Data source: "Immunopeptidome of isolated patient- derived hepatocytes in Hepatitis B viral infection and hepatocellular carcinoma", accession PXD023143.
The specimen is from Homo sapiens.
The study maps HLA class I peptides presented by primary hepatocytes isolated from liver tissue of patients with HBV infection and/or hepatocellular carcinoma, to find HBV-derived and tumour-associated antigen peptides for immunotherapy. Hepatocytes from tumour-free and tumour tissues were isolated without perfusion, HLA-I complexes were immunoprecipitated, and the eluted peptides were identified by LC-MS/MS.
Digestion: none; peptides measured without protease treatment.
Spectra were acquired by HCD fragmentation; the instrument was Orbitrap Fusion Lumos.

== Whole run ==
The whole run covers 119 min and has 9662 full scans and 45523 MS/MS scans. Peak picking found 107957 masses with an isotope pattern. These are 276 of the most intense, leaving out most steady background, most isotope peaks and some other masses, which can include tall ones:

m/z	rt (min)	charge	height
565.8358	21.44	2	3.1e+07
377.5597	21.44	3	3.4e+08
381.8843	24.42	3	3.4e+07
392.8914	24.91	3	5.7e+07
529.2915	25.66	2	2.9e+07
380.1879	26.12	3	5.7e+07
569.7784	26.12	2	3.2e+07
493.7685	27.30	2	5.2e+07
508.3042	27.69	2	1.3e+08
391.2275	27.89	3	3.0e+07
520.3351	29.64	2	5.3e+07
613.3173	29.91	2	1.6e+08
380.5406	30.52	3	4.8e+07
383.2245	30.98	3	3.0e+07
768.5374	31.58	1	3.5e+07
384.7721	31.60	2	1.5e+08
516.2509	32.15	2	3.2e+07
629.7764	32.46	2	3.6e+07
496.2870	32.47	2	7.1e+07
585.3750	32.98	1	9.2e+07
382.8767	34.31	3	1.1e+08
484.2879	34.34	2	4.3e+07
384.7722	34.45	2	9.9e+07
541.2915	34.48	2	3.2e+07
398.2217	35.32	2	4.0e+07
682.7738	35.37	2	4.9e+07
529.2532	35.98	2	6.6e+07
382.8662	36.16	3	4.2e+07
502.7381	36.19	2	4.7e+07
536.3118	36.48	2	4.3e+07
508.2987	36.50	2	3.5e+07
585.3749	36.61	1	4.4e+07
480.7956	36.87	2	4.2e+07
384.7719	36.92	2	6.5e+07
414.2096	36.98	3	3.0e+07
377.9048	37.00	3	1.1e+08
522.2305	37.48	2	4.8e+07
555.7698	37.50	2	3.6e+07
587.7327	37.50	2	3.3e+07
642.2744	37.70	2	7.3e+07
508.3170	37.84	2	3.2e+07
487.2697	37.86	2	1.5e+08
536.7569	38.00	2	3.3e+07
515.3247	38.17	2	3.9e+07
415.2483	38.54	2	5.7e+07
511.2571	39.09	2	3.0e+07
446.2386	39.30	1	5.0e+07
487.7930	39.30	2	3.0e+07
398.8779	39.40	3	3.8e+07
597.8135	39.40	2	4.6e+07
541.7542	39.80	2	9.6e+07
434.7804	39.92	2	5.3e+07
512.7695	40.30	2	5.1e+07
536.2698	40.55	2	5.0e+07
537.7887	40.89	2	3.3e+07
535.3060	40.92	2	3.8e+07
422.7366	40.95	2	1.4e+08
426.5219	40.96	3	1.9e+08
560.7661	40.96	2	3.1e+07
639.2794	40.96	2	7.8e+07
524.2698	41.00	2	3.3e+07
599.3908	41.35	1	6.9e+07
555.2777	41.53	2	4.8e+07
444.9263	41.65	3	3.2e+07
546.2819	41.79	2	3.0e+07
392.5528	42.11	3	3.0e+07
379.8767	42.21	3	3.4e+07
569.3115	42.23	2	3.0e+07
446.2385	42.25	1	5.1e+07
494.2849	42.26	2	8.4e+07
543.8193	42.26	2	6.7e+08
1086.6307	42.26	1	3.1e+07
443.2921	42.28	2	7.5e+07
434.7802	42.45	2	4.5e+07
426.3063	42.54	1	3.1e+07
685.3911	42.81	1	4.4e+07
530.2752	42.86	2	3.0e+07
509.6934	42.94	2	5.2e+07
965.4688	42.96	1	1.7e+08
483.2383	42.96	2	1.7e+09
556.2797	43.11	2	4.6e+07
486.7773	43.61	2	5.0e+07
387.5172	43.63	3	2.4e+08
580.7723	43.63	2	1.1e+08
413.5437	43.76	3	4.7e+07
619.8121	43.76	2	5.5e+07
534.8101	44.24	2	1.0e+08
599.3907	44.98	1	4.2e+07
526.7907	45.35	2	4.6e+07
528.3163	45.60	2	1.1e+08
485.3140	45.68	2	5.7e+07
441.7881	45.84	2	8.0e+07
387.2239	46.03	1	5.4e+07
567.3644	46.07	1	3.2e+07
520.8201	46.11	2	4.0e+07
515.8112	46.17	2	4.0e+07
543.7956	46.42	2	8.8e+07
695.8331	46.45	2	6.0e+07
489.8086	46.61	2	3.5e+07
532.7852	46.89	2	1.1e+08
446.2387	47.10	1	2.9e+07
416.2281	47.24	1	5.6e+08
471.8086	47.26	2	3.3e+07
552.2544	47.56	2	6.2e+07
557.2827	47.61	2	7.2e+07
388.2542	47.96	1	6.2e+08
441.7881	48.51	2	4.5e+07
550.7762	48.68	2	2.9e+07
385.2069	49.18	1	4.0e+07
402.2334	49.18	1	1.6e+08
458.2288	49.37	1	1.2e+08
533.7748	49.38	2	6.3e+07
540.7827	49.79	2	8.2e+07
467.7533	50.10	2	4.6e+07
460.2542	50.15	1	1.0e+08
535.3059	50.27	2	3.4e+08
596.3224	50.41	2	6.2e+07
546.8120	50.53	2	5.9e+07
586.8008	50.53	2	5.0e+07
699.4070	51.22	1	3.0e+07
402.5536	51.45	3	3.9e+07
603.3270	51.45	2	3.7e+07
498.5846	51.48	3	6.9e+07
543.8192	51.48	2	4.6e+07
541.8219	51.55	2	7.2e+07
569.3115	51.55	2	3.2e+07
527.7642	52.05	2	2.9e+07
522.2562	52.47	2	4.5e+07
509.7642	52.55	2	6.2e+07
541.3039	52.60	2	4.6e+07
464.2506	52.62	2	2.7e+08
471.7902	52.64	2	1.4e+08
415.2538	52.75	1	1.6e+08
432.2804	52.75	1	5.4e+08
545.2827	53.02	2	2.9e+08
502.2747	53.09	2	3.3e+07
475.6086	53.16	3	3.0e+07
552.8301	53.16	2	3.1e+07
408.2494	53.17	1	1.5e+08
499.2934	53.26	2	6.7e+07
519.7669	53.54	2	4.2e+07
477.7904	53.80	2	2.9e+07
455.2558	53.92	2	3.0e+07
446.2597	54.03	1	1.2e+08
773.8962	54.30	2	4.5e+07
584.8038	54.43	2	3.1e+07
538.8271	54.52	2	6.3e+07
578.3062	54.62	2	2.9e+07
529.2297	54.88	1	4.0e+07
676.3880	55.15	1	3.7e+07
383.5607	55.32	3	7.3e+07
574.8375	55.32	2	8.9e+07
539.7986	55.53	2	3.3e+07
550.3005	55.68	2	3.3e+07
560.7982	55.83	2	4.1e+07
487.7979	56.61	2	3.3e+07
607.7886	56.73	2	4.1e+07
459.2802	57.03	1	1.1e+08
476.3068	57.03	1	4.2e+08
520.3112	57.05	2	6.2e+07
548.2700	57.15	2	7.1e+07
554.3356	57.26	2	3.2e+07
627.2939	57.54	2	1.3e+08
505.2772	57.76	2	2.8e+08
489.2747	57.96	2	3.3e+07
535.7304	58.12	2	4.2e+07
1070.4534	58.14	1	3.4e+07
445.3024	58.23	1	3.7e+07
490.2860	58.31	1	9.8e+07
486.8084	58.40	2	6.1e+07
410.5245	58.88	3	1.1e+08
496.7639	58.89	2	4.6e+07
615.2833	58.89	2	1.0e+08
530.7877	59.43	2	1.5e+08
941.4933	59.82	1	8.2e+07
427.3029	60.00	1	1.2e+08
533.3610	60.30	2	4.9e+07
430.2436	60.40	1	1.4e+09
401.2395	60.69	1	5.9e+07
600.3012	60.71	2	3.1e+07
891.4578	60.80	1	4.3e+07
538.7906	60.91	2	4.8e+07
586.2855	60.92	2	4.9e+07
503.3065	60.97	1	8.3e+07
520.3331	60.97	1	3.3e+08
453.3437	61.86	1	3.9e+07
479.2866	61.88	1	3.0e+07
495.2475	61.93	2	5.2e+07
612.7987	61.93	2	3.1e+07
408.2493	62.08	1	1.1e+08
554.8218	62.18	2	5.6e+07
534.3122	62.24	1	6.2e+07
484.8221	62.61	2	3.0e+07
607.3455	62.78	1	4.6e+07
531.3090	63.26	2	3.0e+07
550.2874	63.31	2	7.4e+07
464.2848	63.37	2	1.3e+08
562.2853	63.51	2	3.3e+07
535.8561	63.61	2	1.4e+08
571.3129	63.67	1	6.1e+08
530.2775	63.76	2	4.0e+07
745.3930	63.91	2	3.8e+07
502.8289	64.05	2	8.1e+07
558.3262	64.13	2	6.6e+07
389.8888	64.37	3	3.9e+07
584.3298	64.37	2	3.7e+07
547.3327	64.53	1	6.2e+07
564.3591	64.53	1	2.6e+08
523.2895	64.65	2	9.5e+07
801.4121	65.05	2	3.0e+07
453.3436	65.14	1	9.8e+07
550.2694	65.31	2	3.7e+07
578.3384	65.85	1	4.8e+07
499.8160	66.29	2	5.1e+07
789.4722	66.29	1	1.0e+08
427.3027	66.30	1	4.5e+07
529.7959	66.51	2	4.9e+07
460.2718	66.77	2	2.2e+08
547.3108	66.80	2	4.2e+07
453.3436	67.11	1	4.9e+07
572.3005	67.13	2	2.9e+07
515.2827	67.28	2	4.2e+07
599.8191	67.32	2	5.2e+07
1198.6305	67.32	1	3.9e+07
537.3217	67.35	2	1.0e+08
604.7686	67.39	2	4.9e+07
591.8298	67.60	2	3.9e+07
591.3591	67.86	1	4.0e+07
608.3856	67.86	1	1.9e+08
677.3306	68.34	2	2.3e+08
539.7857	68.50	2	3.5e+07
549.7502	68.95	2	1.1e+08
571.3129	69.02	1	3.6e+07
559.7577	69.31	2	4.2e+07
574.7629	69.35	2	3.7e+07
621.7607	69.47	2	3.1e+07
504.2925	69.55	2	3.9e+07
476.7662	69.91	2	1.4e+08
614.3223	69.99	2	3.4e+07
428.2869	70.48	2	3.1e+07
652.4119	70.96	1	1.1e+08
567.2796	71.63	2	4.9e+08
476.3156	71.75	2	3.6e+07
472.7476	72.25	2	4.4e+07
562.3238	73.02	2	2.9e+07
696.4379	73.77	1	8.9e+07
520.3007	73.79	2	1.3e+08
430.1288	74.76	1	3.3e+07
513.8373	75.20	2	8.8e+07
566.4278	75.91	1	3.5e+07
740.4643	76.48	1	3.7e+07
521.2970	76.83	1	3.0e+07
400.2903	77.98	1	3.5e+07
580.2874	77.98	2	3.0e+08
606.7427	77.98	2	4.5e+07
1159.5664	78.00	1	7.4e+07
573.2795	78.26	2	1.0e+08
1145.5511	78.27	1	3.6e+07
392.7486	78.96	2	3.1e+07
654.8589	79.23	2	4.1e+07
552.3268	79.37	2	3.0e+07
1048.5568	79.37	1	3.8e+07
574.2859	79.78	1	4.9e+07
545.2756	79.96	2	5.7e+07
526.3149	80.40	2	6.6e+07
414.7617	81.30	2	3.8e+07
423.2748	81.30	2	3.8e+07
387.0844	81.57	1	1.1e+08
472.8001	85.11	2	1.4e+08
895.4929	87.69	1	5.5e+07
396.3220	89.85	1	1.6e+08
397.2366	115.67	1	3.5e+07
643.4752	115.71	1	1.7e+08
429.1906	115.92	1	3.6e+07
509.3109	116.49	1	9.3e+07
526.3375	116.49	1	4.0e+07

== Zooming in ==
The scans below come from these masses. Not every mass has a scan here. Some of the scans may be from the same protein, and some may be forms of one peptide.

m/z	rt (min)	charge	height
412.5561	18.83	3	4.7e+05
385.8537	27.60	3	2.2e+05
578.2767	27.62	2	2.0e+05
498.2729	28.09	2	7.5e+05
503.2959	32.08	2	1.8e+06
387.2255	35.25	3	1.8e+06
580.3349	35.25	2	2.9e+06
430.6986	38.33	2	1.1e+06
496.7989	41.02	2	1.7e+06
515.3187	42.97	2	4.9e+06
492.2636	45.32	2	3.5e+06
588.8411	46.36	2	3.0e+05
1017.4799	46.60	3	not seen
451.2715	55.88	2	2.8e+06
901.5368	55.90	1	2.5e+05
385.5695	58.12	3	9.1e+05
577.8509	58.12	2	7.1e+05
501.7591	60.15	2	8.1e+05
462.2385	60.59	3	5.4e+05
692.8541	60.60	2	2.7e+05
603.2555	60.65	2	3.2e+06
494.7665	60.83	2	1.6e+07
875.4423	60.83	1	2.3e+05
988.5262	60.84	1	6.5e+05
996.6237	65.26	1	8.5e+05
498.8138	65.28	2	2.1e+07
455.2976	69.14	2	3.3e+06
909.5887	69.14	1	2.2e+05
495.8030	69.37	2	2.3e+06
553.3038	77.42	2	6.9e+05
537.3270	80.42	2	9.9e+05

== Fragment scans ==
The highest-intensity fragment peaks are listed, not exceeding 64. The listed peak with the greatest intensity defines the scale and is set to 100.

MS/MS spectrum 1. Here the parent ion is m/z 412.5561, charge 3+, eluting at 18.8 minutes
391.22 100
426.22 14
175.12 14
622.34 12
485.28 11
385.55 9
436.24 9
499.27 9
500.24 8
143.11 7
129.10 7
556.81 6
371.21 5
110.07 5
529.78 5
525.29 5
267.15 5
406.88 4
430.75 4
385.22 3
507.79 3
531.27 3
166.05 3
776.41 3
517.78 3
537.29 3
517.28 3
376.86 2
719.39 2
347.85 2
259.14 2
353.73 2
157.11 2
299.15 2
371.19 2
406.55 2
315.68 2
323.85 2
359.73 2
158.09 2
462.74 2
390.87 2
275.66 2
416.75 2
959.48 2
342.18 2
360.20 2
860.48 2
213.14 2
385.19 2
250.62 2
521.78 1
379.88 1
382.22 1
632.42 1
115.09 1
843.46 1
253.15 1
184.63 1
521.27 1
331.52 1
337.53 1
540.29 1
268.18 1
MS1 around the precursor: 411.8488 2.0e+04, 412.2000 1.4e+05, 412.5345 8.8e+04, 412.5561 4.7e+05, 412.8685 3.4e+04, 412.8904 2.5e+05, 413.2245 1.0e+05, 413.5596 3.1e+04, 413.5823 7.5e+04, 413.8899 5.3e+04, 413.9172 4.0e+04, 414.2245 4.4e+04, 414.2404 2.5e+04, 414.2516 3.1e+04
Fragment ions: 110.07 imm H; 157.11 b2^2+; 158.09 y1-NH3; 175.12 y1; 250.62 b4-NH3^2+; 259.14 b4^2+; 299.15 b5-NH3^2+; 360.20 y7^2+; 391.22 precursor-CH4SO^3+; 406.55 precursor-H2O^3+; 406.88 precursor-NH3^3+; 426.22 y4; 462.74 b9^2+; 500.24 b4-NH3; 525.29 y5; 531.27 b10^2+; 622.34 y6; 719.39 y7; 776.41 y8; 860.48 b9-CH4SO
Sequences that fit:
1. RRM(ox)GPPVGGHR | high
Protein: Heterogeneous nuclear ribonucleoprotein L (HNRNPL, P14866)

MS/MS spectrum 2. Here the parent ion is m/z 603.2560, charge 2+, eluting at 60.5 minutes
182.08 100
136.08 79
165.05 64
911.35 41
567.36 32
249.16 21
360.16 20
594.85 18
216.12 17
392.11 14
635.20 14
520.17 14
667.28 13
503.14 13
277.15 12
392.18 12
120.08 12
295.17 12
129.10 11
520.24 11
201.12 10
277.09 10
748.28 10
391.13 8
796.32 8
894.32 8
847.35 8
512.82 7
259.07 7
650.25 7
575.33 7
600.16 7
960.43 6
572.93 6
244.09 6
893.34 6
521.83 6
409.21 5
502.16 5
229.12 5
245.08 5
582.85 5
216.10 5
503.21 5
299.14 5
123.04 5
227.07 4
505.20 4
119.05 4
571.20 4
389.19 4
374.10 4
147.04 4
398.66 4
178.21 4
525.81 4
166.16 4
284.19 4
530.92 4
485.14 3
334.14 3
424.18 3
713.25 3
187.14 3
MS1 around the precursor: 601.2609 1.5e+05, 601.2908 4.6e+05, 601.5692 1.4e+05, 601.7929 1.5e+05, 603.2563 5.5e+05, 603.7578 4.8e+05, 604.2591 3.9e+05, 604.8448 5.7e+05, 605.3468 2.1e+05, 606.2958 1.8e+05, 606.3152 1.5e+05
Fragment ions: 136.08 imm Y; 182.08 y1; 201.12 LD-CO internal; 216.10 DQ-CO internal; 227.07 ED-H2O internal; 229.12 LD internal; 244.09 DQ internal; 245.08 ED internal; 249.16 a2; 259.07 M(ox)E-H2O internal; 277.09 M(ox)E internal; 277.15 b2; 295.17 y2; 374.10 M(ox)ED-H2O internal; 391.13 DQM(ox) internal; 392.11 M(ox)ED internal; 392.18 b3; 503.21 b4-NH3; 505.20 M(ox)EDL internal; 520.17 DQM(ox)E internal; 520.24 b4; 650.25 b5-NH3; 667.28 b5; 796.32 b6; 847.35 b7-CH4SO; 893.34 b7-H2O; 894.32 b7-NH3; 911.35 b7; 960.43 b8-CH4SO
Sequences that fit:
1. YLDQM(ox)EDLY | high
Protein: ATPase GET3 (GET3, O43681)

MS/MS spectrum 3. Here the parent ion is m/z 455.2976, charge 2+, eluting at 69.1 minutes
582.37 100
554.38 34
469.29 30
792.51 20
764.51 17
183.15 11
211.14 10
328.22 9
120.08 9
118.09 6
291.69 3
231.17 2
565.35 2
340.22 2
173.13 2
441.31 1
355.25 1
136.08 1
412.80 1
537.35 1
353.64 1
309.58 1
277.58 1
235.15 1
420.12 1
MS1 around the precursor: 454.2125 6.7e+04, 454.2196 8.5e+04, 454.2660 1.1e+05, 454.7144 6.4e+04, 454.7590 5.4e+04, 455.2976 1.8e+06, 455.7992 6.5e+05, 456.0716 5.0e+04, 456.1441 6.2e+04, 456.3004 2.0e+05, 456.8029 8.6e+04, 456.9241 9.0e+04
Fragment ions: 118.09 y1; 183.15 LP-CO internal; 211.14 LP internal; 231.17 y2; 235.15 b4^2+; 291.69 b5^2+; 328.22 y3; 340.22 b6^2+; 355.25 b3; 441.31 y4; 469.29 b4; 554.38 a5; 565.35 b5-NH3; 582.37 b5; 764.51 a7; 792.51 b7
Sequences that fit:
1. RVVNLPLV | high
Protein: Perilipin-2 (PLIN2, Q99541)

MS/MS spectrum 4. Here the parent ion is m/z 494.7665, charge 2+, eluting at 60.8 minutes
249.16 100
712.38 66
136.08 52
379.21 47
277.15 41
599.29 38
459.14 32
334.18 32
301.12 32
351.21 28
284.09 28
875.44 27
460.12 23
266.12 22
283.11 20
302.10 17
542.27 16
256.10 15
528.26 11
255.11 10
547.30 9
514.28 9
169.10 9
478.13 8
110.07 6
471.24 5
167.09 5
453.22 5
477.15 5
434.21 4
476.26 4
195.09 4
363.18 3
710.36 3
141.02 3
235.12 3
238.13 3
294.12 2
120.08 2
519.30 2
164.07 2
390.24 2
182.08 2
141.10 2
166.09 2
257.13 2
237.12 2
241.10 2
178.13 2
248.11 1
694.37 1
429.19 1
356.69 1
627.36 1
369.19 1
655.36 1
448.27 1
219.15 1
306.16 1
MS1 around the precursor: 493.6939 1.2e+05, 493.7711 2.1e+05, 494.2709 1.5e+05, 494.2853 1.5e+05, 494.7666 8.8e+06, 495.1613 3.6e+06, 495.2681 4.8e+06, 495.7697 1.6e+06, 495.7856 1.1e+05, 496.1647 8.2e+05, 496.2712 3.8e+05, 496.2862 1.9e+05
Fragment ions: 110.07 imm H; 120.08 imm F; 136.08 imm Y; 141.10 PA-CO internal; 166.09 y1; 167.09 GH-CO internal; 169.10 PA internal; 195.09 GH internal; 235.12 HP internal; 237.12 y2; 249.16 a2; 266.12 AGH internal; 277.15 b2; 306.16 HPA internal; 334.18 y3; 356.69 y7^2+; 363.18 AGHP internal; 379.21 IAGH internal; 390.24 b3; 453.22 y4-H2O; 471.24 y4; 528.26 y5; 599.29 y6; 627.36 a6; 655.36 b6; 712.38 y7; 875.44 y8
Sequences that fit:
1. IYIAGHPAF | high
Protein: Heterogeneous nuclear ribonucleoprotein L (HNRNPL, P14866)

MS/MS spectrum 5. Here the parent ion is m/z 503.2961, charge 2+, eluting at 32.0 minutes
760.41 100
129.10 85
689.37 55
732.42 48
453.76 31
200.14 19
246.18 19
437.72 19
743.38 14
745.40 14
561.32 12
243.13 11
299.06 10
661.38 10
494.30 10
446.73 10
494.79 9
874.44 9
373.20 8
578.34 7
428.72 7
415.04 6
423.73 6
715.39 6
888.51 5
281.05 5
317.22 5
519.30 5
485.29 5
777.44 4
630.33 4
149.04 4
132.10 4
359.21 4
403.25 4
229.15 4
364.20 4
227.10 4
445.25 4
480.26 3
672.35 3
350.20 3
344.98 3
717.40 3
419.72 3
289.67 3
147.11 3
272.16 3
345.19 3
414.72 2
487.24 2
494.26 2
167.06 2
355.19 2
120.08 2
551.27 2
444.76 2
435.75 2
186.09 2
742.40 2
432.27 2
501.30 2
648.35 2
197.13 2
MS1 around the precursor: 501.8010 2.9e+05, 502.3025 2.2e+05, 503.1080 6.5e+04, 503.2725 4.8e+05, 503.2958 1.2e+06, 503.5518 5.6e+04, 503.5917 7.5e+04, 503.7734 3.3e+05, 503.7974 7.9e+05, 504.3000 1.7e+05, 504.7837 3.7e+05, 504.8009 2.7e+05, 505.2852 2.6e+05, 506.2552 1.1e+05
Fragment ions: 120.08 imm F; 186.09 GQ internal; 200.14 AK internal; 229.15 y2-NH3; 246.18 y2; 272.16 b5-H2O^2+; 317.22 y3; 345.19 b6^2+; 403.25 b3; 435.75 b8-H2O^2+; 444.76 b8^2+; 561.32 b5; 661.38 a6; 672.35 b6-NH3; 689.37 b6; 732.42 a7; 742.40 b7-H2O; 743.38 b7-NH3; 760.41 b7; 888.51 b8
Sequences that fit:
1. RVFTGQAKV | high
Protein: tRNA (guanine(26)-N(2))-dimethyltransferase (TRMT1, Q9NXH9)

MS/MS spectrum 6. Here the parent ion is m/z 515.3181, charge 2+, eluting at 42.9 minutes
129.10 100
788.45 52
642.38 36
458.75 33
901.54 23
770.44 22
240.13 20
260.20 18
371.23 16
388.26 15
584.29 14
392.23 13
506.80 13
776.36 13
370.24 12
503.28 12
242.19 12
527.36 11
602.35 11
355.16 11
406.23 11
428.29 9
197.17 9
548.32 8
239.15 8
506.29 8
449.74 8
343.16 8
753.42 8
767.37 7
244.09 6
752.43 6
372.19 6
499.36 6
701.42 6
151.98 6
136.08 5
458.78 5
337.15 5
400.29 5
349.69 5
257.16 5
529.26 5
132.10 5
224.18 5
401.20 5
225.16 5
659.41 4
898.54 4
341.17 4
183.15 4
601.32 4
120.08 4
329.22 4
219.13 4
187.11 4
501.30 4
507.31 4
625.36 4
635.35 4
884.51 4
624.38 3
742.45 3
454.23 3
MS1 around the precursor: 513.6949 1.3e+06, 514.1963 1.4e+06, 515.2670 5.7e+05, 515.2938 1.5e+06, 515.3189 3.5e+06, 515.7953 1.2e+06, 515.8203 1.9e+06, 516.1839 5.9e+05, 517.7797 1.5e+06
Fragment ions: 132.10 y1; 187.11 SV internal; 224.18 b2-H2O; 225.16 b2-NH3; 242.19 b2; 244.09 DQ internal; 257.16 QK internal; 260.20 y2; 329.22 b3; 343.16 VDQ internal; 370.24 y3-H2O; 371.23 y3-NH3; 372.19 DQK internal; 388.26 y3; 400.29 a4; 401.20 SVVD internal; 428.29 b4; 499.36 a5; 503.28 y4; 506.80 precursor-NH3^2+; 527.36 b5; 602.35 y5; 624.38 b6-H2O; 625.36 b6-NH3; 642.38 b6; 701.42 y6; 742.45 a7; 752.43 b7-H2O; 753.42 b7-NH3; 770.44 b7; 788.45 y7; 884.51 y8-NH3; 898.54 b8; 901.54 y8
Sequences that fit:
1. KLSVVDQKL | high
Protein: Something about silencing protein 10 (UTP3, Q9NQZ2)

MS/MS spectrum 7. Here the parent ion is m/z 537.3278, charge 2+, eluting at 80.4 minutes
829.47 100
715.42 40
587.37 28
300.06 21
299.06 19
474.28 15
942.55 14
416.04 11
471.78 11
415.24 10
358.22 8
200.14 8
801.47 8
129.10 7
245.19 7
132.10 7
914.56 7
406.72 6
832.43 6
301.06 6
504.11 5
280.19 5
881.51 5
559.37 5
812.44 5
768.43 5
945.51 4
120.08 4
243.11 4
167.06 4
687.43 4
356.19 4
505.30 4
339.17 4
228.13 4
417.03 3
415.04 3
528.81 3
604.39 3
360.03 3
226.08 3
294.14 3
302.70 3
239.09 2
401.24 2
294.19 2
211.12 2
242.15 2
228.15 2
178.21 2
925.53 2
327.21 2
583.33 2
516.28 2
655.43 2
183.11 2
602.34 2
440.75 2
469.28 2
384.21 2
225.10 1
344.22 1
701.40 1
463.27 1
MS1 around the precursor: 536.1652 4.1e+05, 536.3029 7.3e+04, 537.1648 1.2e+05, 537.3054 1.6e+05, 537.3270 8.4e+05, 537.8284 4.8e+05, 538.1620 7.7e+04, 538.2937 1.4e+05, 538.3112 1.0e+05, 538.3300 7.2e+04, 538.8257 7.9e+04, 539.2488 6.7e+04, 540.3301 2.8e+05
Fragment ions: 120.08 imm F; 132.10 y1; 200.14 NL-CO internal; 211.12 b2-NH3; 228.13 NL internal; 228.15 b2; 242.15 LQ internal; 243.11 QN internal; 245.19 y2; 294.19 b5^2+; 327.21 b3; 356.19 LQN internal; 358.22 b6^2+; 406.72 b7-NH3^2+; 415.24 b7^2+; 463.27 b8-NH3^2+; 469.28 y4-H2O; 471.78 b8^2+; 474.28 b4; 528.81 precursor-NH3^2+; 559.37 a5; 587.37 b5; 687.43 a6; 715.42 b6; 801.47 a7; 812.44 b7-NH3; 829.47 b7; 914.56 a8; 925.53 b8-NH3; 942.55 b8
Sequences that fit:
1. ARVFLQNLL | high
Protein: Fumarylacetoacetase (FAH, P16930)

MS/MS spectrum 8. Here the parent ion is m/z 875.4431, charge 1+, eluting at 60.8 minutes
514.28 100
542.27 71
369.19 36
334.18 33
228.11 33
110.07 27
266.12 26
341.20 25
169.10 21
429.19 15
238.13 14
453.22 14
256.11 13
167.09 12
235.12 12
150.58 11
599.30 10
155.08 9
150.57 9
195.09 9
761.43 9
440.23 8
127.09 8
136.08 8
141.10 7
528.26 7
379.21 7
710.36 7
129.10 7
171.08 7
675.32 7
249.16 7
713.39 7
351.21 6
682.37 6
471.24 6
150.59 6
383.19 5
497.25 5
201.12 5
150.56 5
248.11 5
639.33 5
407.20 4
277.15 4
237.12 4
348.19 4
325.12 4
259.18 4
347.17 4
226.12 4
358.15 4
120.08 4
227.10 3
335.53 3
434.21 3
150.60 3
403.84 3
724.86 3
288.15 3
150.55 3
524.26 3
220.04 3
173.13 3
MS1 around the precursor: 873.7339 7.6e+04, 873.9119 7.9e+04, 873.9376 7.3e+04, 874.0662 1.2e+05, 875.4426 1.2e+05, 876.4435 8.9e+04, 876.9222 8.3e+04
Against scan 4, this peptide measures about 113.08 Da lighter. The peaks in common include that scan's y2, y3, y4, y5 and y6. Shifted by that mass: scan 4's b3 to 277.15 (b2 here), b6 to 542.27 (b5 here).
Fragment ions: 110.07 imm H; 120.08 imm F; 136.08 imm Y; 237.12 y2; 249.16 a2; 266.12 AGH internal; 277.15 b2; 334.18 y3; 348.19 b3; 379.21 IAGH internal; 453.22 y4-H2O; 471.24 y4; 514.28 a5; 524.26 b5-H2O; 528.26 y5; 542.27 b5; 599.30 y6; 639.33 b6; 682.37 a7; 710.36 b7
Sequences that fit:
1. YIAGHPAF | high
Protein: Heterogeneous nuclear ribonucleoprotein L (HNRNPL, P14866)

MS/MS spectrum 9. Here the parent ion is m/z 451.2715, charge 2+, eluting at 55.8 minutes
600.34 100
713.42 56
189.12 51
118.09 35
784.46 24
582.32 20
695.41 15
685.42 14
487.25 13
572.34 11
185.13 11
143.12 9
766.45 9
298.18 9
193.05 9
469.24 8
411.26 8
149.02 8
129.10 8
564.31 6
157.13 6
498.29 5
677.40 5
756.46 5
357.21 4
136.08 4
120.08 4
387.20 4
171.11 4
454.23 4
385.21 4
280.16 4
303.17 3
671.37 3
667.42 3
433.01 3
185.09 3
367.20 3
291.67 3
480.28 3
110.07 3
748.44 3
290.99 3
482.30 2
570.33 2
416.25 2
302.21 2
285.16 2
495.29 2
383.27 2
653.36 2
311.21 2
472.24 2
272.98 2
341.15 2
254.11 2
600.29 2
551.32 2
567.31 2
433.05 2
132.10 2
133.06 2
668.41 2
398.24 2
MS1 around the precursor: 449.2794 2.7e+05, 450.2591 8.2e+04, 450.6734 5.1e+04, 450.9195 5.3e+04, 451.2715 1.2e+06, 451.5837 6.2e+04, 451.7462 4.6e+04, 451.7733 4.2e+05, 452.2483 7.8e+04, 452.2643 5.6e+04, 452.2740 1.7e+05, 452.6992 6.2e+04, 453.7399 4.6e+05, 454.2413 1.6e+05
Fragment ions: 118.09 y1; 157.13 LA-CO internal; 171.11 y2-H2O; 185.09 SP internal; 185.13 LA internal; 189.12 y2; 280.16 PSI-H2O internal; 285.16 b3-H2O; 291.67 b6-H2O^2+; 298.18 PSI internal; 302.21 y3; 303.17 b3; 357.21 b7^2+; 385.21 SPSI internal; 411.26 PSIL internal; 469.24 b5-H2O; 482.30 PSILA internal; 487.25 b5; 572.34 a6; 582.32 b6-H2O; 600.34 b6; 685.42 a7; 695.41 b7-H2O; 713.42 b7; 756.46 a8; 766.45 b8-H2O; 784.46 b8
Sequences that fit:
1. KSSPSILAV | high
Protein: Chromodomain-helicase-DNA-binding protein 1 (CHD1, O14646)

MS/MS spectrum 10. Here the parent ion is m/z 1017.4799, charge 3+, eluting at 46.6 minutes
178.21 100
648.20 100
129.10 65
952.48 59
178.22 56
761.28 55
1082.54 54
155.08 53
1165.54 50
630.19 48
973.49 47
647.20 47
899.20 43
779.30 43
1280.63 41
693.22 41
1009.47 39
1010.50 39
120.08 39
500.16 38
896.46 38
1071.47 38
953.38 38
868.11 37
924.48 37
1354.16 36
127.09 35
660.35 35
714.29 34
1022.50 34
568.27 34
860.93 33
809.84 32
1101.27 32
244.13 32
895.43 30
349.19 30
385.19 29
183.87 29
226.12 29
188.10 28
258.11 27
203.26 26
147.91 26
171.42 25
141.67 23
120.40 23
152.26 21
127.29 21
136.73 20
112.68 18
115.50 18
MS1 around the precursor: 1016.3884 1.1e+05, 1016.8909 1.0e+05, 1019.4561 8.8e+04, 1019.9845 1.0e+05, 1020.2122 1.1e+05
Fragment ions: nothing assigned
Sequences that fit: unidentified

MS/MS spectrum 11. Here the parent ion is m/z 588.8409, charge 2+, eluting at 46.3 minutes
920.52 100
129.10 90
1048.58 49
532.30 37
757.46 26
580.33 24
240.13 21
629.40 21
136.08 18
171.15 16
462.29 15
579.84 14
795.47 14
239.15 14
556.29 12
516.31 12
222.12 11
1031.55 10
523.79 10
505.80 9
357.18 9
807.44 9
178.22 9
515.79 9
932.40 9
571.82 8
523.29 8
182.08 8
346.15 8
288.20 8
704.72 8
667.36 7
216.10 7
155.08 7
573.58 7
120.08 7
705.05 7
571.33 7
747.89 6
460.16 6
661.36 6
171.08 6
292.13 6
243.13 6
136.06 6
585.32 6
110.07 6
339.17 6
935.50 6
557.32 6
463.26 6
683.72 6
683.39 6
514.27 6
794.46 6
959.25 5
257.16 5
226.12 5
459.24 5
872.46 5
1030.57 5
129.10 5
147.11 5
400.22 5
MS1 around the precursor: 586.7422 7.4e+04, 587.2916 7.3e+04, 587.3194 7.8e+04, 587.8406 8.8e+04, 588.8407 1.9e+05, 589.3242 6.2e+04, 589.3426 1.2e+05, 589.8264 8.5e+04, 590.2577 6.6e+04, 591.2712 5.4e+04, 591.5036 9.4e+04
Fragment ions: 136.08 imm Y; 239.15 b2-H2O; 240.13 b2-NH3; 257.16 b2; 288.20 y2; 292.13 QY internal; 400.22 y3-NH3; 515.79 y8-H2O^2+; 516.31 y4; 523.29 b8^2+; 579.84 precursor-H2O^2+; 580.33 precursor-NH3^2+; 629.40 y5; 661.36 b5; 757.46 y6; 872.46 b7-NH3; 920.52 y7; 1030.57 y8-H2O; 1031.55 y8-NH3; 1048.58 y8
Sequences that fit:
1. KQYQIVERI | high
Protein: Chromodomain-helicase-DNA-binding protein 1 (CHD1, O14646)

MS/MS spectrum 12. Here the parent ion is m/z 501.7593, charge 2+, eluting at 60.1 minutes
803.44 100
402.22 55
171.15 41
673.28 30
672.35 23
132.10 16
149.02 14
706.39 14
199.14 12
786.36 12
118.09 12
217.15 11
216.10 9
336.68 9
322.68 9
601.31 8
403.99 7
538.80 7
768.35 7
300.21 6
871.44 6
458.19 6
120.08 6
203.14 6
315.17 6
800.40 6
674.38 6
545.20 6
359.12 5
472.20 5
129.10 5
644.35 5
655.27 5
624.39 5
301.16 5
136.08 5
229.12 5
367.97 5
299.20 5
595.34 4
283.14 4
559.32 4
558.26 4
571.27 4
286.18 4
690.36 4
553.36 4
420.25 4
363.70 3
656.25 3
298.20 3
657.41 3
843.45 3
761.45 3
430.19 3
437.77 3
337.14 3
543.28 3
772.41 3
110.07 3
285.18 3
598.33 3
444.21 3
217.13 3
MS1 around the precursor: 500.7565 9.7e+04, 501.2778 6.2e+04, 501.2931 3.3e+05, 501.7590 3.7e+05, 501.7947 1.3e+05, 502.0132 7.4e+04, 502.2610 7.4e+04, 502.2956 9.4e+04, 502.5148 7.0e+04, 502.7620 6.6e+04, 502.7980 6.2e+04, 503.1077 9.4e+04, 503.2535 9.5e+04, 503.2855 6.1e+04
Fragment ions: 118.09 y1; 199.14 y2-H2O; 216.10 b2; 217.15 y2; 315.17 b3; 430.19 b4; 558.26 b5; 655.27 b6-H2O; 656.25 b6-NH3; 673.28 b6; 768.35 b7-H2O; 786.36 b7
Sequences that fit:
1. SQVDQDLVV | high
Protein: Suppressor of cytokine signaling 6 (SOCS6, O14544)

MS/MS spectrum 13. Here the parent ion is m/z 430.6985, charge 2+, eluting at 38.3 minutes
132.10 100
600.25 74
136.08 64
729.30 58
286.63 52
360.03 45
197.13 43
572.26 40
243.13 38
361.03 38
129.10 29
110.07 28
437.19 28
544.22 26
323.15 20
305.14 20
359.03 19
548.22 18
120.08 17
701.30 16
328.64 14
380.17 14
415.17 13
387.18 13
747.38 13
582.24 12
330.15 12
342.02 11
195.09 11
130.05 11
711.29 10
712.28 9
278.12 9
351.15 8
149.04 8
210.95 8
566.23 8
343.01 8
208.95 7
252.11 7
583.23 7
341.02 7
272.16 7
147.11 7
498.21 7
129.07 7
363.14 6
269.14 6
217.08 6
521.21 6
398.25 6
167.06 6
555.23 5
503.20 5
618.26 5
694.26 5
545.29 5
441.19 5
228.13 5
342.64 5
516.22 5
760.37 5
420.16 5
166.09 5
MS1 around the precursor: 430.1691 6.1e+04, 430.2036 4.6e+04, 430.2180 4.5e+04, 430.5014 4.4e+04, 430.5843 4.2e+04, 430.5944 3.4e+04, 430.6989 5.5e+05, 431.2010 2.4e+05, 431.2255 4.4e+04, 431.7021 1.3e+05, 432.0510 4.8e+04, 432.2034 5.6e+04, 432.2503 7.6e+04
Fragment ions: 110.07 imm H; 132.10 y1; 136.08 imm Y; 195.09 HG internal; 243.13 y2-H2O; 252.11 HGG internal; 305.14 b3-H2O; 323.15 b3; 363.14 b4-NH3; 380.17 b4; 415.17 HGGY internal; 420.16 b5-NH3; 437.19 b5; 572.26 a6; 582.24 b6-H2O; 583.23 b6-NH3; 600.25 b6; 701.30 a7; 711.29 b7-H2O; 712.28 b7-NH3; 729.30 b7
Sequences that fit:
1. GQHGGYEI | fairly high
Protein: Kinesin light chain 2 (KLC2, Q9H0B6)

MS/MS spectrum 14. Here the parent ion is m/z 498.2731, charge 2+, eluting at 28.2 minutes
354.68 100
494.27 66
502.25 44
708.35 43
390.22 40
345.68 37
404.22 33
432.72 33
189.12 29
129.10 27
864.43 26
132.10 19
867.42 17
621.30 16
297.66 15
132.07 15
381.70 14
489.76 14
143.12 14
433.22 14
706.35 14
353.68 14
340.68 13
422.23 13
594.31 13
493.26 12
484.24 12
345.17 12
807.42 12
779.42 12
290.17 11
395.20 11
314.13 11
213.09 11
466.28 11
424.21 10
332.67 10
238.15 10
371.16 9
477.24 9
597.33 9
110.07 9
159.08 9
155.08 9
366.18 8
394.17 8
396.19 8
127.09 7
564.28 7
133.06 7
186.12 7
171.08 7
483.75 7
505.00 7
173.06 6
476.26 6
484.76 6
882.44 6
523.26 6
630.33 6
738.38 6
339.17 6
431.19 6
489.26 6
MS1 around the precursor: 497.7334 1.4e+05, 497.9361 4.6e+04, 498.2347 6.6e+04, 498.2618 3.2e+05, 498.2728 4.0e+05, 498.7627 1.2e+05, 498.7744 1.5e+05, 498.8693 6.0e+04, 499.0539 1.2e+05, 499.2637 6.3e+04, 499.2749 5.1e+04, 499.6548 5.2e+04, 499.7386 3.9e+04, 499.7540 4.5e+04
Fragment ions: 110.07 imm H; 132.10 y1; 189.12 y2; 297.66 b5^2+; 345.68 b6-H2O^2+; 354.68 b6^2+; 404.22 b7^2+; 422.23 b3; 424.21 b8-NH3^2+; 432.72 b8^2+; 489.76 precursor-NH3^2+; 493.26 b4; 594.31 b5; 708.35 b6; 779.42 a7; 807.42 b7
Sequences that fit:
1. RQHATNVGI | high
Protein: Fumarylacetoacetase (FAH, P16930)

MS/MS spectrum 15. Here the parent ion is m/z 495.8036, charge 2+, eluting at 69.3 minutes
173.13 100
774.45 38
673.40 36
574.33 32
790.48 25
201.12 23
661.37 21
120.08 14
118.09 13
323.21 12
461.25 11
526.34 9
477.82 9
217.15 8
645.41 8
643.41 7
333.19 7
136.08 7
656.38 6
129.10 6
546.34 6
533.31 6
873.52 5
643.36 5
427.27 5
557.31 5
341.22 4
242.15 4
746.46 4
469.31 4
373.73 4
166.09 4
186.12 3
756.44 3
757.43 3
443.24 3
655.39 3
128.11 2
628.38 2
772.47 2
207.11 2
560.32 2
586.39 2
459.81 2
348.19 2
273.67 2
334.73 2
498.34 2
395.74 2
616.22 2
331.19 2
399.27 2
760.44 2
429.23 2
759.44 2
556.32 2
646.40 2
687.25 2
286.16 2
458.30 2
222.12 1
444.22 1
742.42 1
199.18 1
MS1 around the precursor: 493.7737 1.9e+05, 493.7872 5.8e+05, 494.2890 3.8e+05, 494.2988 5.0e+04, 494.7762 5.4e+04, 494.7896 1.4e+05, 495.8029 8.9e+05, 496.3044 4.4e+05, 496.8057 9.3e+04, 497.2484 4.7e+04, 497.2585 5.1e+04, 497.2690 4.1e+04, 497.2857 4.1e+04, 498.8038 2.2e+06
Fragment ions: 118.09 y1; 120.08 imm F; 173.13 a2; 186.12 GK internal; 201.12 b2; 217.15 y2; 242.15 QL internal; 331.19 b6^2+; 333.19 FGK internal; 341.22 QLV internal; 348.19 b3; 395.74 y7^2+; 427.27 GKQL internal; 458.30 y4; 461.25 FGKQ internal; 469.31 KQLV internal; 533.31 b5; 586.39 y5; 643.36 b6-H2O; 643.41 y6; 661.37 b6; 746.46 a7; 756.44 b7-H2O; 757.43 b7-NH3; 774.45 b7; 790.48 y7; 873.52 b8
Sequences that fit:
1. SIFGKQLVV | high
Protein: Transmembrane protein 41A (TMEM41A, Q96HV5)

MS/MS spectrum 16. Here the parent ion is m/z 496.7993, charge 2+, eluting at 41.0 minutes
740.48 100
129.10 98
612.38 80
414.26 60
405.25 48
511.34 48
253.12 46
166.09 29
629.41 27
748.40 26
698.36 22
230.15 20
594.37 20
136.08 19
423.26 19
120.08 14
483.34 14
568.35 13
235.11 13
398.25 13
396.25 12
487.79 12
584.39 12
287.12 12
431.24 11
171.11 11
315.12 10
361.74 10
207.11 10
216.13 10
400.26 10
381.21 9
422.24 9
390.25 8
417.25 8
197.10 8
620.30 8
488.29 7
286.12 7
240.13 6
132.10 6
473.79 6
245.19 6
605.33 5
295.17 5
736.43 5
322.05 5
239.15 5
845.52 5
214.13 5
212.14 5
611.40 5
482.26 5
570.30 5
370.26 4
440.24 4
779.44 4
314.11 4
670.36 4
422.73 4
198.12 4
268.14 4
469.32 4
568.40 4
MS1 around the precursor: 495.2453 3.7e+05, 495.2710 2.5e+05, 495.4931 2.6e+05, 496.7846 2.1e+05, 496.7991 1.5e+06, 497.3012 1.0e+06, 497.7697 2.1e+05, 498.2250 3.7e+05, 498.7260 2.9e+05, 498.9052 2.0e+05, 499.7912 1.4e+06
Fragment ions: 120.08 imm F; 166.09 y1; 197.10 b2-NH3; 198.12 KS-H2O internal; 212.14 TK-H2O internal; 214.13 b2; 216.13 KS internal; 230.15 TK internal; 235.11 y2-H2O; 253.12 y2; 268.14 b3-NH3; 361.74 b7-H2O^2+; 370.26 a4; 381.21 y3; 398.25 b4; 405.25 b8-H2O^2+; 414.26 b8^2+; 482.26 y4; 483.34 a5; 487.79 precursor-H2O^2+; 488.29 precursor-NH3^2+; 511.34 b5; 584.39 a6; 594.37 b6-H2O; 612.38 b6; 740.48 b7
Sequences that fit:
1. GRAIITKSF | high
Protein: Aconitate hydratase, mitochondrial (ACO2, Q99798)

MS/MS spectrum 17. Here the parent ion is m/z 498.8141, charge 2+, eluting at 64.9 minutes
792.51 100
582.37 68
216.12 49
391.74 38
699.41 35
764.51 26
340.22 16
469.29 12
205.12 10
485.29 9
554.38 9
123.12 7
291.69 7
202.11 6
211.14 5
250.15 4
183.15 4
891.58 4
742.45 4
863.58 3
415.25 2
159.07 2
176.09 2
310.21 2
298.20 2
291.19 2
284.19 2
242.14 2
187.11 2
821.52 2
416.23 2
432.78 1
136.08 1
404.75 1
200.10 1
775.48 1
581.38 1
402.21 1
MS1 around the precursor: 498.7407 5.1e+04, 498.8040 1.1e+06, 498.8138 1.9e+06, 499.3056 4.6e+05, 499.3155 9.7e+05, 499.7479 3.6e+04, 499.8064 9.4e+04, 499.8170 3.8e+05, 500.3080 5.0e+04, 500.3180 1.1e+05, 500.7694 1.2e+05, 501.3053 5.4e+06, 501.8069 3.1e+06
Relative to scan 3, this peptide measures about 87.03 Da heavier. Shared peaks include scan 3's b4, b5, b5^2+, b6^2+ and b7. Moved by the same mass: that scan's y1 to 205.12 (y2 here), y3 to 415.25 (y4 here).
Fragment ions: 183.15 LP-CO internal; 187.11 y2-H2O; 205.12 y2; 211.14 LP internal; 291.69 b5^2+; 310.21 PLV internal; 340.22 b6^2+; 415.25 y4; 469.29 b4; 554.38 a5; 582.37 b5; 764.51 a7; 775.48 b7-NH3; 792.51 b7; 863.58 a8; 891.58 b8
Sequences that fit:
1. RVVNLPLVS | high
Protein: Perilipin-2 (PLIN2, Q99541)

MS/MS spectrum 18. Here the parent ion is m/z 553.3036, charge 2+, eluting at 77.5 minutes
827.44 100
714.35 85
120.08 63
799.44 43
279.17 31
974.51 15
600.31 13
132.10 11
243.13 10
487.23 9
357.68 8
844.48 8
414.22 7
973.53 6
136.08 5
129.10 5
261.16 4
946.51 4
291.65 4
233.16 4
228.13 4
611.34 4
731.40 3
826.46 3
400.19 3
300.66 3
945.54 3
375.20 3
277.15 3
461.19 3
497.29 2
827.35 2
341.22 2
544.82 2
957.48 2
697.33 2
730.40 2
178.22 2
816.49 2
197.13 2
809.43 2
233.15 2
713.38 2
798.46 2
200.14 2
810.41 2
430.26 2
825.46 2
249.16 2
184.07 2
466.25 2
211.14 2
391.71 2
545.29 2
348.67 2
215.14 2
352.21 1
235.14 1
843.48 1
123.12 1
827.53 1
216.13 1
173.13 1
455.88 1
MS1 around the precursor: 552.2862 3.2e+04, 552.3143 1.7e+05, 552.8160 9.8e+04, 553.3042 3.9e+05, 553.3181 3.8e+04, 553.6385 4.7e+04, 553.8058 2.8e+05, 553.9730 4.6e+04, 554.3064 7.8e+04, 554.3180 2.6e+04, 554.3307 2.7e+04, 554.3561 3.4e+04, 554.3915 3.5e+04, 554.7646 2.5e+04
Fragment ions: 120.08 imm F; 132.10 y1; 200.14 IN-CO internal; 228.13 IN internal; 261.16 y2-H2O; 279.17 y2; 291.65 b5-H2O^2+; 300.66 b5^2+; 341.22 INL internal; 348.67 b6-H2O^2+; 357.68 b6^2+; 375.20 NLF internal; 400.19 b3; 414.22 b7^2+; 487.23 b4; 600.31 b5; 697.33 b6-NH3; 714.35 b6; 799.44 a7; 809.43 b7-H2O; 810.41 b7-NH3; 827.44 b7; 946.51 a8; 957.48 b8-NH3; 974.51 b8
Sequences that fit:
1. RQDSINLFL | high
Protein: Polyphosphoinositide phosphatase (FIG4, Q92562)

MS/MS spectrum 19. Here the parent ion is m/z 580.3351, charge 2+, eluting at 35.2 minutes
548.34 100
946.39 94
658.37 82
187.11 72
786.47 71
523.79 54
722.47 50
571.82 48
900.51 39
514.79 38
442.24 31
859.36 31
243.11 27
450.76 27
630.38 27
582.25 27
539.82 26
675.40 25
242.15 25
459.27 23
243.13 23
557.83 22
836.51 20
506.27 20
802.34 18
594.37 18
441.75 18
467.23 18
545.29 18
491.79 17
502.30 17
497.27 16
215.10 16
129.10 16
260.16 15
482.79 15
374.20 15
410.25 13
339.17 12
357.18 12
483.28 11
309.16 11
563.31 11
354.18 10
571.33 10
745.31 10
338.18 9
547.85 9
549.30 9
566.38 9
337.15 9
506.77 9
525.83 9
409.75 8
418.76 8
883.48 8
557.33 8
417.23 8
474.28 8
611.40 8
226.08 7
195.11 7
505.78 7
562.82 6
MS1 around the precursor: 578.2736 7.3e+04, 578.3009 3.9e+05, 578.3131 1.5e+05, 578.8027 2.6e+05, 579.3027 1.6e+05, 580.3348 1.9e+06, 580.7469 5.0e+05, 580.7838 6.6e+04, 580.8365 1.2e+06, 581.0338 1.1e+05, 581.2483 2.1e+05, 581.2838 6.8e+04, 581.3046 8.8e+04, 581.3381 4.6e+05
Fragment ions: 242.15 y2-H2O; 243.13 y2-NH3; 260.16 y2; 357.18 y3-NH3; 374.20 y3; 417.23 b3; 441.75 b7-H2O^2+; 442.24 b7-NH3^2+; 450.76 b7^2+; 502.30 y4; 505.78 b8-H2O^2+; 506.27 b8-NH3^2+; 514.79 b8^2+; 545.29 b4; 548.34 precursor-CH4SO^2+; 571.33 precursor-H2O^2+; 571.82 precursor-NH3^2+; 594.37 b5-CH4SO; 630.38 a5; 658.37 b5; 722.47 b6-CH4SO; 786.47 b6; 836.51 b7-CH4SO; 883.48 b7-NH3; 900.51 b7
Sequences that fit:
1. RLM(ox)QIKNQI | high
Protein: ATPase GET3 (GET3, O43681)

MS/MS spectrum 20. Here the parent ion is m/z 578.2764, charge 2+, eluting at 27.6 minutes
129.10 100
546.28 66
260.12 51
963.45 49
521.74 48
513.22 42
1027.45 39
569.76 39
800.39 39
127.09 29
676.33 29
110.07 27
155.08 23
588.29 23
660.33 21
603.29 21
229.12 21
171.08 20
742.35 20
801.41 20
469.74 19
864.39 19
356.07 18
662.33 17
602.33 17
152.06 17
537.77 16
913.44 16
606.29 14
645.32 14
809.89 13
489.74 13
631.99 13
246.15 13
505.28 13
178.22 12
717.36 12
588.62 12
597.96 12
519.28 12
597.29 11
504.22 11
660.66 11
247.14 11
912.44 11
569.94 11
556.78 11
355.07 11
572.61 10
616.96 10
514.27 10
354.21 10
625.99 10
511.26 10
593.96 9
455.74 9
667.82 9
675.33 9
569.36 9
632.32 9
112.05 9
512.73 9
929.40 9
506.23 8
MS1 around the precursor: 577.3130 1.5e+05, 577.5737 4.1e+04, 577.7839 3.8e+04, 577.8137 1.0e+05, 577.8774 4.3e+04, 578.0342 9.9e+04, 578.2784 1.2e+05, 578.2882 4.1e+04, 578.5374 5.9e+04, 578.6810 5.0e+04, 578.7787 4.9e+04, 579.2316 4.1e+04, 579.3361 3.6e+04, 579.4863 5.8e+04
Fragment ions: 229.12 y2-NH3; 246.15 y2; 504.22 b8-NH3^2+; 512.73 b8^2+; 546.28 precursor-CH4SO^2+; 569.76 precursor-NH3^2+; 602.33 y5; 717.36 y6; 800.39 y7-CH4SO; 864.39 y7; 963.45 y8-CH4SO; 1027.45 y8
Sequences that fit:
1. KYM(ox)DRAENI | fairly high
Protein: MIT domain-containing protein 1 (MITD1, Q8WV92)

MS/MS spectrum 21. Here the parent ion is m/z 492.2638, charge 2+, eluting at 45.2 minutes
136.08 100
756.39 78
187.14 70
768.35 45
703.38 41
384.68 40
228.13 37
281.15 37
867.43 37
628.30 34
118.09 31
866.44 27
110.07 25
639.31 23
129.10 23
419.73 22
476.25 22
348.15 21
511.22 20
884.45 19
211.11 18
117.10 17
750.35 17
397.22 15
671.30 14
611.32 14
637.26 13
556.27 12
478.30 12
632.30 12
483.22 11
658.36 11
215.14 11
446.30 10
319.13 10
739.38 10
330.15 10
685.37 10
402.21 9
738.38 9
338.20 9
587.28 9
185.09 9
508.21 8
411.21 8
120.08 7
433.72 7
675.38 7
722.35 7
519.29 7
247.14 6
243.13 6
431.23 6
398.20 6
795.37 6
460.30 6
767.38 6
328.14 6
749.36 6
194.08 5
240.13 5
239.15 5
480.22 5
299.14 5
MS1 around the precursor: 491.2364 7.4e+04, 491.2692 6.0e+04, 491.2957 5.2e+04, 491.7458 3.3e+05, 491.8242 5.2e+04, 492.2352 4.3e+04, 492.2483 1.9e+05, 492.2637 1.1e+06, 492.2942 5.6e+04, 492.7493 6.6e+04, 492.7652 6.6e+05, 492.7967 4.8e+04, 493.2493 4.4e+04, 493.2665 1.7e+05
Fragment ions: 118.09 y1; 136.08 imm Y; 185.09 PS internal; 211.11 b2-NH3; 228.13 b2; 281.15 y2; 330.15 PSY-H2O internal; 348.15 PSY internal; 433.72 b7^2+; 476.25 KPSY internal; 511.22 PSYY internal; 628.30 y5; 675.38 a6; 685.37 b6-H2O; 703.38 b6; 738.38 y6-H2O; 756.39 y6; 866.44 b7; 867.43 y7-NH3; 884.45 y7
Sequences that fit:
1. VQKPSYYV | high
Protein: Perilipin-2 (PLIN2, Q99541)
Likely co-fragmented peptide: TLPDGTHEL [z=2] - 215.14 b2; 398.20 y3; 556.27 y5; 671.30 y6; 768.35 y7

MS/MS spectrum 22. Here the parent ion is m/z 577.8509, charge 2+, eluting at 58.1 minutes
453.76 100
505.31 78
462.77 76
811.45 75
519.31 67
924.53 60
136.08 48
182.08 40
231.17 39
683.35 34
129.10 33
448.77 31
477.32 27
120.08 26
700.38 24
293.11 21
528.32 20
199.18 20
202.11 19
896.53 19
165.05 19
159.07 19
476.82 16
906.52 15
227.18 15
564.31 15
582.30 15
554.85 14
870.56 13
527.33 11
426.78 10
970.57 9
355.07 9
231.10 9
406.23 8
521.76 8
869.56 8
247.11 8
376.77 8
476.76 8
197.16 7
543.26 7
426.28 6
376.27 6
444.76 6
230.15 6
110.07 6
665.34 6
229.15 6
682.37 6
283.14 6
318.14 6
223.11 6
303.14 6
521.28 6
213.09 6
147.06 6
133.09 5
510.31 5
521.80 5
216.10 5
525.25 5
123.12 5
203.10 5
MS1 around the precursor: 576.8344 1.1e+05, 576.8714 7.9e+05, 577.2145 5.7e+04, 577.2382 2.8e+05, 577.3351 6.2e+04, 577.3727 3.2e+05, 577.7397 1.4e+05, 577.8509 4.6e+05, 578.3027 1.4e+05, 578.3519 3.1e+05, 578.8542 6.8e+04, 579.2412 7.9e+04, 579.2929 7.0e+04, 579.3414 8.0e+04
Fragment ions: 136.08 imm Y; 199.18 LL-CO internal; 227.18 LL internal; 230.15 TK internal; 231.17 y2; 283.14 b4-NH3^2+; 303.14 b2-NH3; 406.23 b6^2+; 453.76 b7-H2O^2+; 462.77 b7^2+; 510.31 b8-H2O^2+; 519.31 b8^2+; 582.30 b4; 665.34 b5-H2O; 683.35 b5; 811.45 b6; 896.53 a7; 906.52 b7-H2O; 924.53 b7
Sequences that fit:
1. YRYVTKLLV | high
Protein: Alpha-1,3/1,6-mannosyltransferase ALG2 (ALG2, Q9H553)

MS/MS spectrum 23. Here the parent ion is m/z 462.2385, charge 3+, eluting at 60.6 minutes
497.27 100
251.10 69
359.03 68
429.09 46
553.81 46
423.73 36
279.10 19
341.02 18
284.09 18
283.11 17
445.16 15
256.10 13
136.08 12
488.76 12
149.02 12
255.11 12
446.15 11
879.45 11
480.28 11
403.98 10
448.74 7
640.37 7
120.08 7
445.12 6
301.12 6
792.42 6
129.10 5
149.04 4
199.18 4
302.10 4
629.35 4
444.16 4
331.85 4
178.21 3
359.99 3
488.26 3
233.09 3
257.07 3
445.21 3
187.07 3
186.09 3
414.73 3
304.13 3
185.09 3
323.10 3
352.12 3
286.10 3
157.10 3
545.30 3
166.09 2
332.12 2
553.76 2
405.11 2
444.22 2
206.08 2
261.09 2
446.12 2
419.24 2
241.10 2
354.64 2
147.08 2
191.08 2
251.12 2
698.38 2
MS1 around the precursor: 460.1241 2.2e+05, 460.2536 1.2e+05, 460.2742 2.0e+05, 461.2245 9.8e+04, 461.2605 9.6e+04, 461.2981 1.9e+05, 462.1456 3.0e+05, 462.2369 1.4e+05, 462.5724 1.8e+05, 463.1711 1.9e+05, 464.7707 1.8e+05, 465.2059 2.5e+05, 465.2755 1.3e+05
Fragment ions: 120.08 imm F; 136.08 imm Y; 157.10 PS-CO internal; 166.09 y1; 185.09 PS internal; 251.10 a2; 261.09 b2-H2O; 279.10 b2; 331.85 y8^3+; 419.24 y3; 448.74 y7^2+; 488.26 y8-H2O^2+; 488.76 y8-NH3^2+; 497.27 y8^2+; 545.30 y9-NH3^2+; 553.81 y9^2+; 629.35 y5-NH3; 792.42 y6-NH3; 879.45 y7-NH3
Sequences that fit:
1. DYLPSYARPRF | high
Protein: Long-chain fatty acid transport protein 2 (SLC27A2, O14975)

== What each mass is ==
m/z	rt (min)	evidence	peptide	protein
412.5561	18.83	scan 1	RRM(ox)GPPVGGHR	HNRNPL
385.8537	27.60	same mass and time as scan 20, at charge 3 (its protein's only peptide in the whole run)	KYM(ox)DRAENI	MITD1 (rests on one peptide)
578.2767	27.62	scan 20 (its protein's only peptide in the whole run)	KYM(ox)DRAENI	MITD1 (rests on one peptide)
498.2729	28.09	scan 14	RQHATNVGI	FAH
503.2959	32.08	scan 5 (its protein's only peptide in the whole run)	RVFTGQAKV	TRMT1 (rests on one peptide)
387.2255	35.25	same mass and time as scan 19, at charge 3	RLM(ox)QIKNQI	GET3
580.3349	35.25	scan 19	RLM(ox)QIKNQI	GET3
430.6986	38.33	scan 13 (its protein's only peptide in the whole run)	GQHGGYEI	KLC2 (rests on one peptide)
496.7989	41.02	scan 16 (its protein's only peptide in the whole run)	GRAIITKSF	ACO2 (rests on one peptide)
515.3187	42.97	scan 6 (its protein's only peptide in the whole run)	KLSVVDQKL	UTP3 (rests on one peptide)
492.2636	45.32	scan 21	VQKPSYYV	PLIN2
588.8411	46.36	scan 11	KQYQIVERI	CHD1
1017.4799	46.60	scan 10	unlabelled	-
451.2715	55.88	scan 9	KSSPSILAV	CHD1
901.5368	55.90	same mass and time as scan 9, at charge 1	KSSPSILAV	CHD1
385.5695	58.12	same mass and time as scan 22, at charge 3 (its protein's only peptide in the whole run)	YRYVTKLLV	ALG2 (rests on one peptide)
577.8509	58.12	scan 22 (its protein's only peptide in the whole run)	YRYVTKLLV	ALG2 (rests on one peptide)
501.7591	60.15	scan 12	SQVDQDLVV	SOCS6
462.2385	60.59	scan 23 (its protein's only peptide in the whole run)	DYLPSYARPRF	SLC27A2 (rests on one peptide)
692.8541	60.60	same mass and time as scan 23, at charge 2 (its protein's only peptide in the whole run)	DYLPSYARPRF	SLC27A2 (rests on one peptide)
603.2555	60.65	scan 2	YLDQM(ox)EDLY	GET3
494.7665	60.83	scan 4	IYIAGHPAF	HNRNPL
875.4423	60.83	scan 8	YIAGHPAF	HNRNPL
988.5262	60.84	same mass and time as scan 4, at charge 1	IYIAGHPAF	HNRNPL
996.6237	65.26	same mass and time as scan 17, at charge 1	RVVNLPLVS	PLIN2
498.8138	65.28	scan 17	RVVNLPLVS	PLIN2
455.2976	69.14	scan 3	RVVNLPLV	PLIN2
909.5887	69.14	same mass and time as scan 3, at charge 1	RVVNLPLV	PLIN2
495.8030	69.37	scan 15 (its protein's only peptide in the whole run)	SIFGKQLVV	TMEM41A (rests on one peptide)
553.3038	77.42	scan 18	RQDSINLFL	FIG4
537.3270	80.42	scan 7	ARVFLQNLL	FAH

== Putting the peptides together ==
- Scans 1, 4 and 8: 3 peptides of Heterogeneous nuclear ribonucleoprotein L (HNRNPL, P14866). These scans cover residues 162-170 and 343-353 of its 589 residues.
- Scans 2 and 19: 2 peptides of ATPase GET3 (GET3, O43681). These scans cover residues 189-197 and 302-310 of its 348 residues.
- Scans 3, 17 and 21: 3 peptides of Perilipin-2 (PLIN2, Q99541). These scans cover residues 15-23 and 211-218 of its 437 residues.
- Scans 7 and 14: 2 peptides of Fumarylacetoacetase (FAH, P16930). These scans cover residues 81-89 and 131-139 of its 419 residues.
- Scans 9 and 11: 2 peptides of Chromodomain-helicase-DNA-binding protein 1 (CHD1, O14646). These scans cover residues 88-96 and 386-394 of its 1710 residues.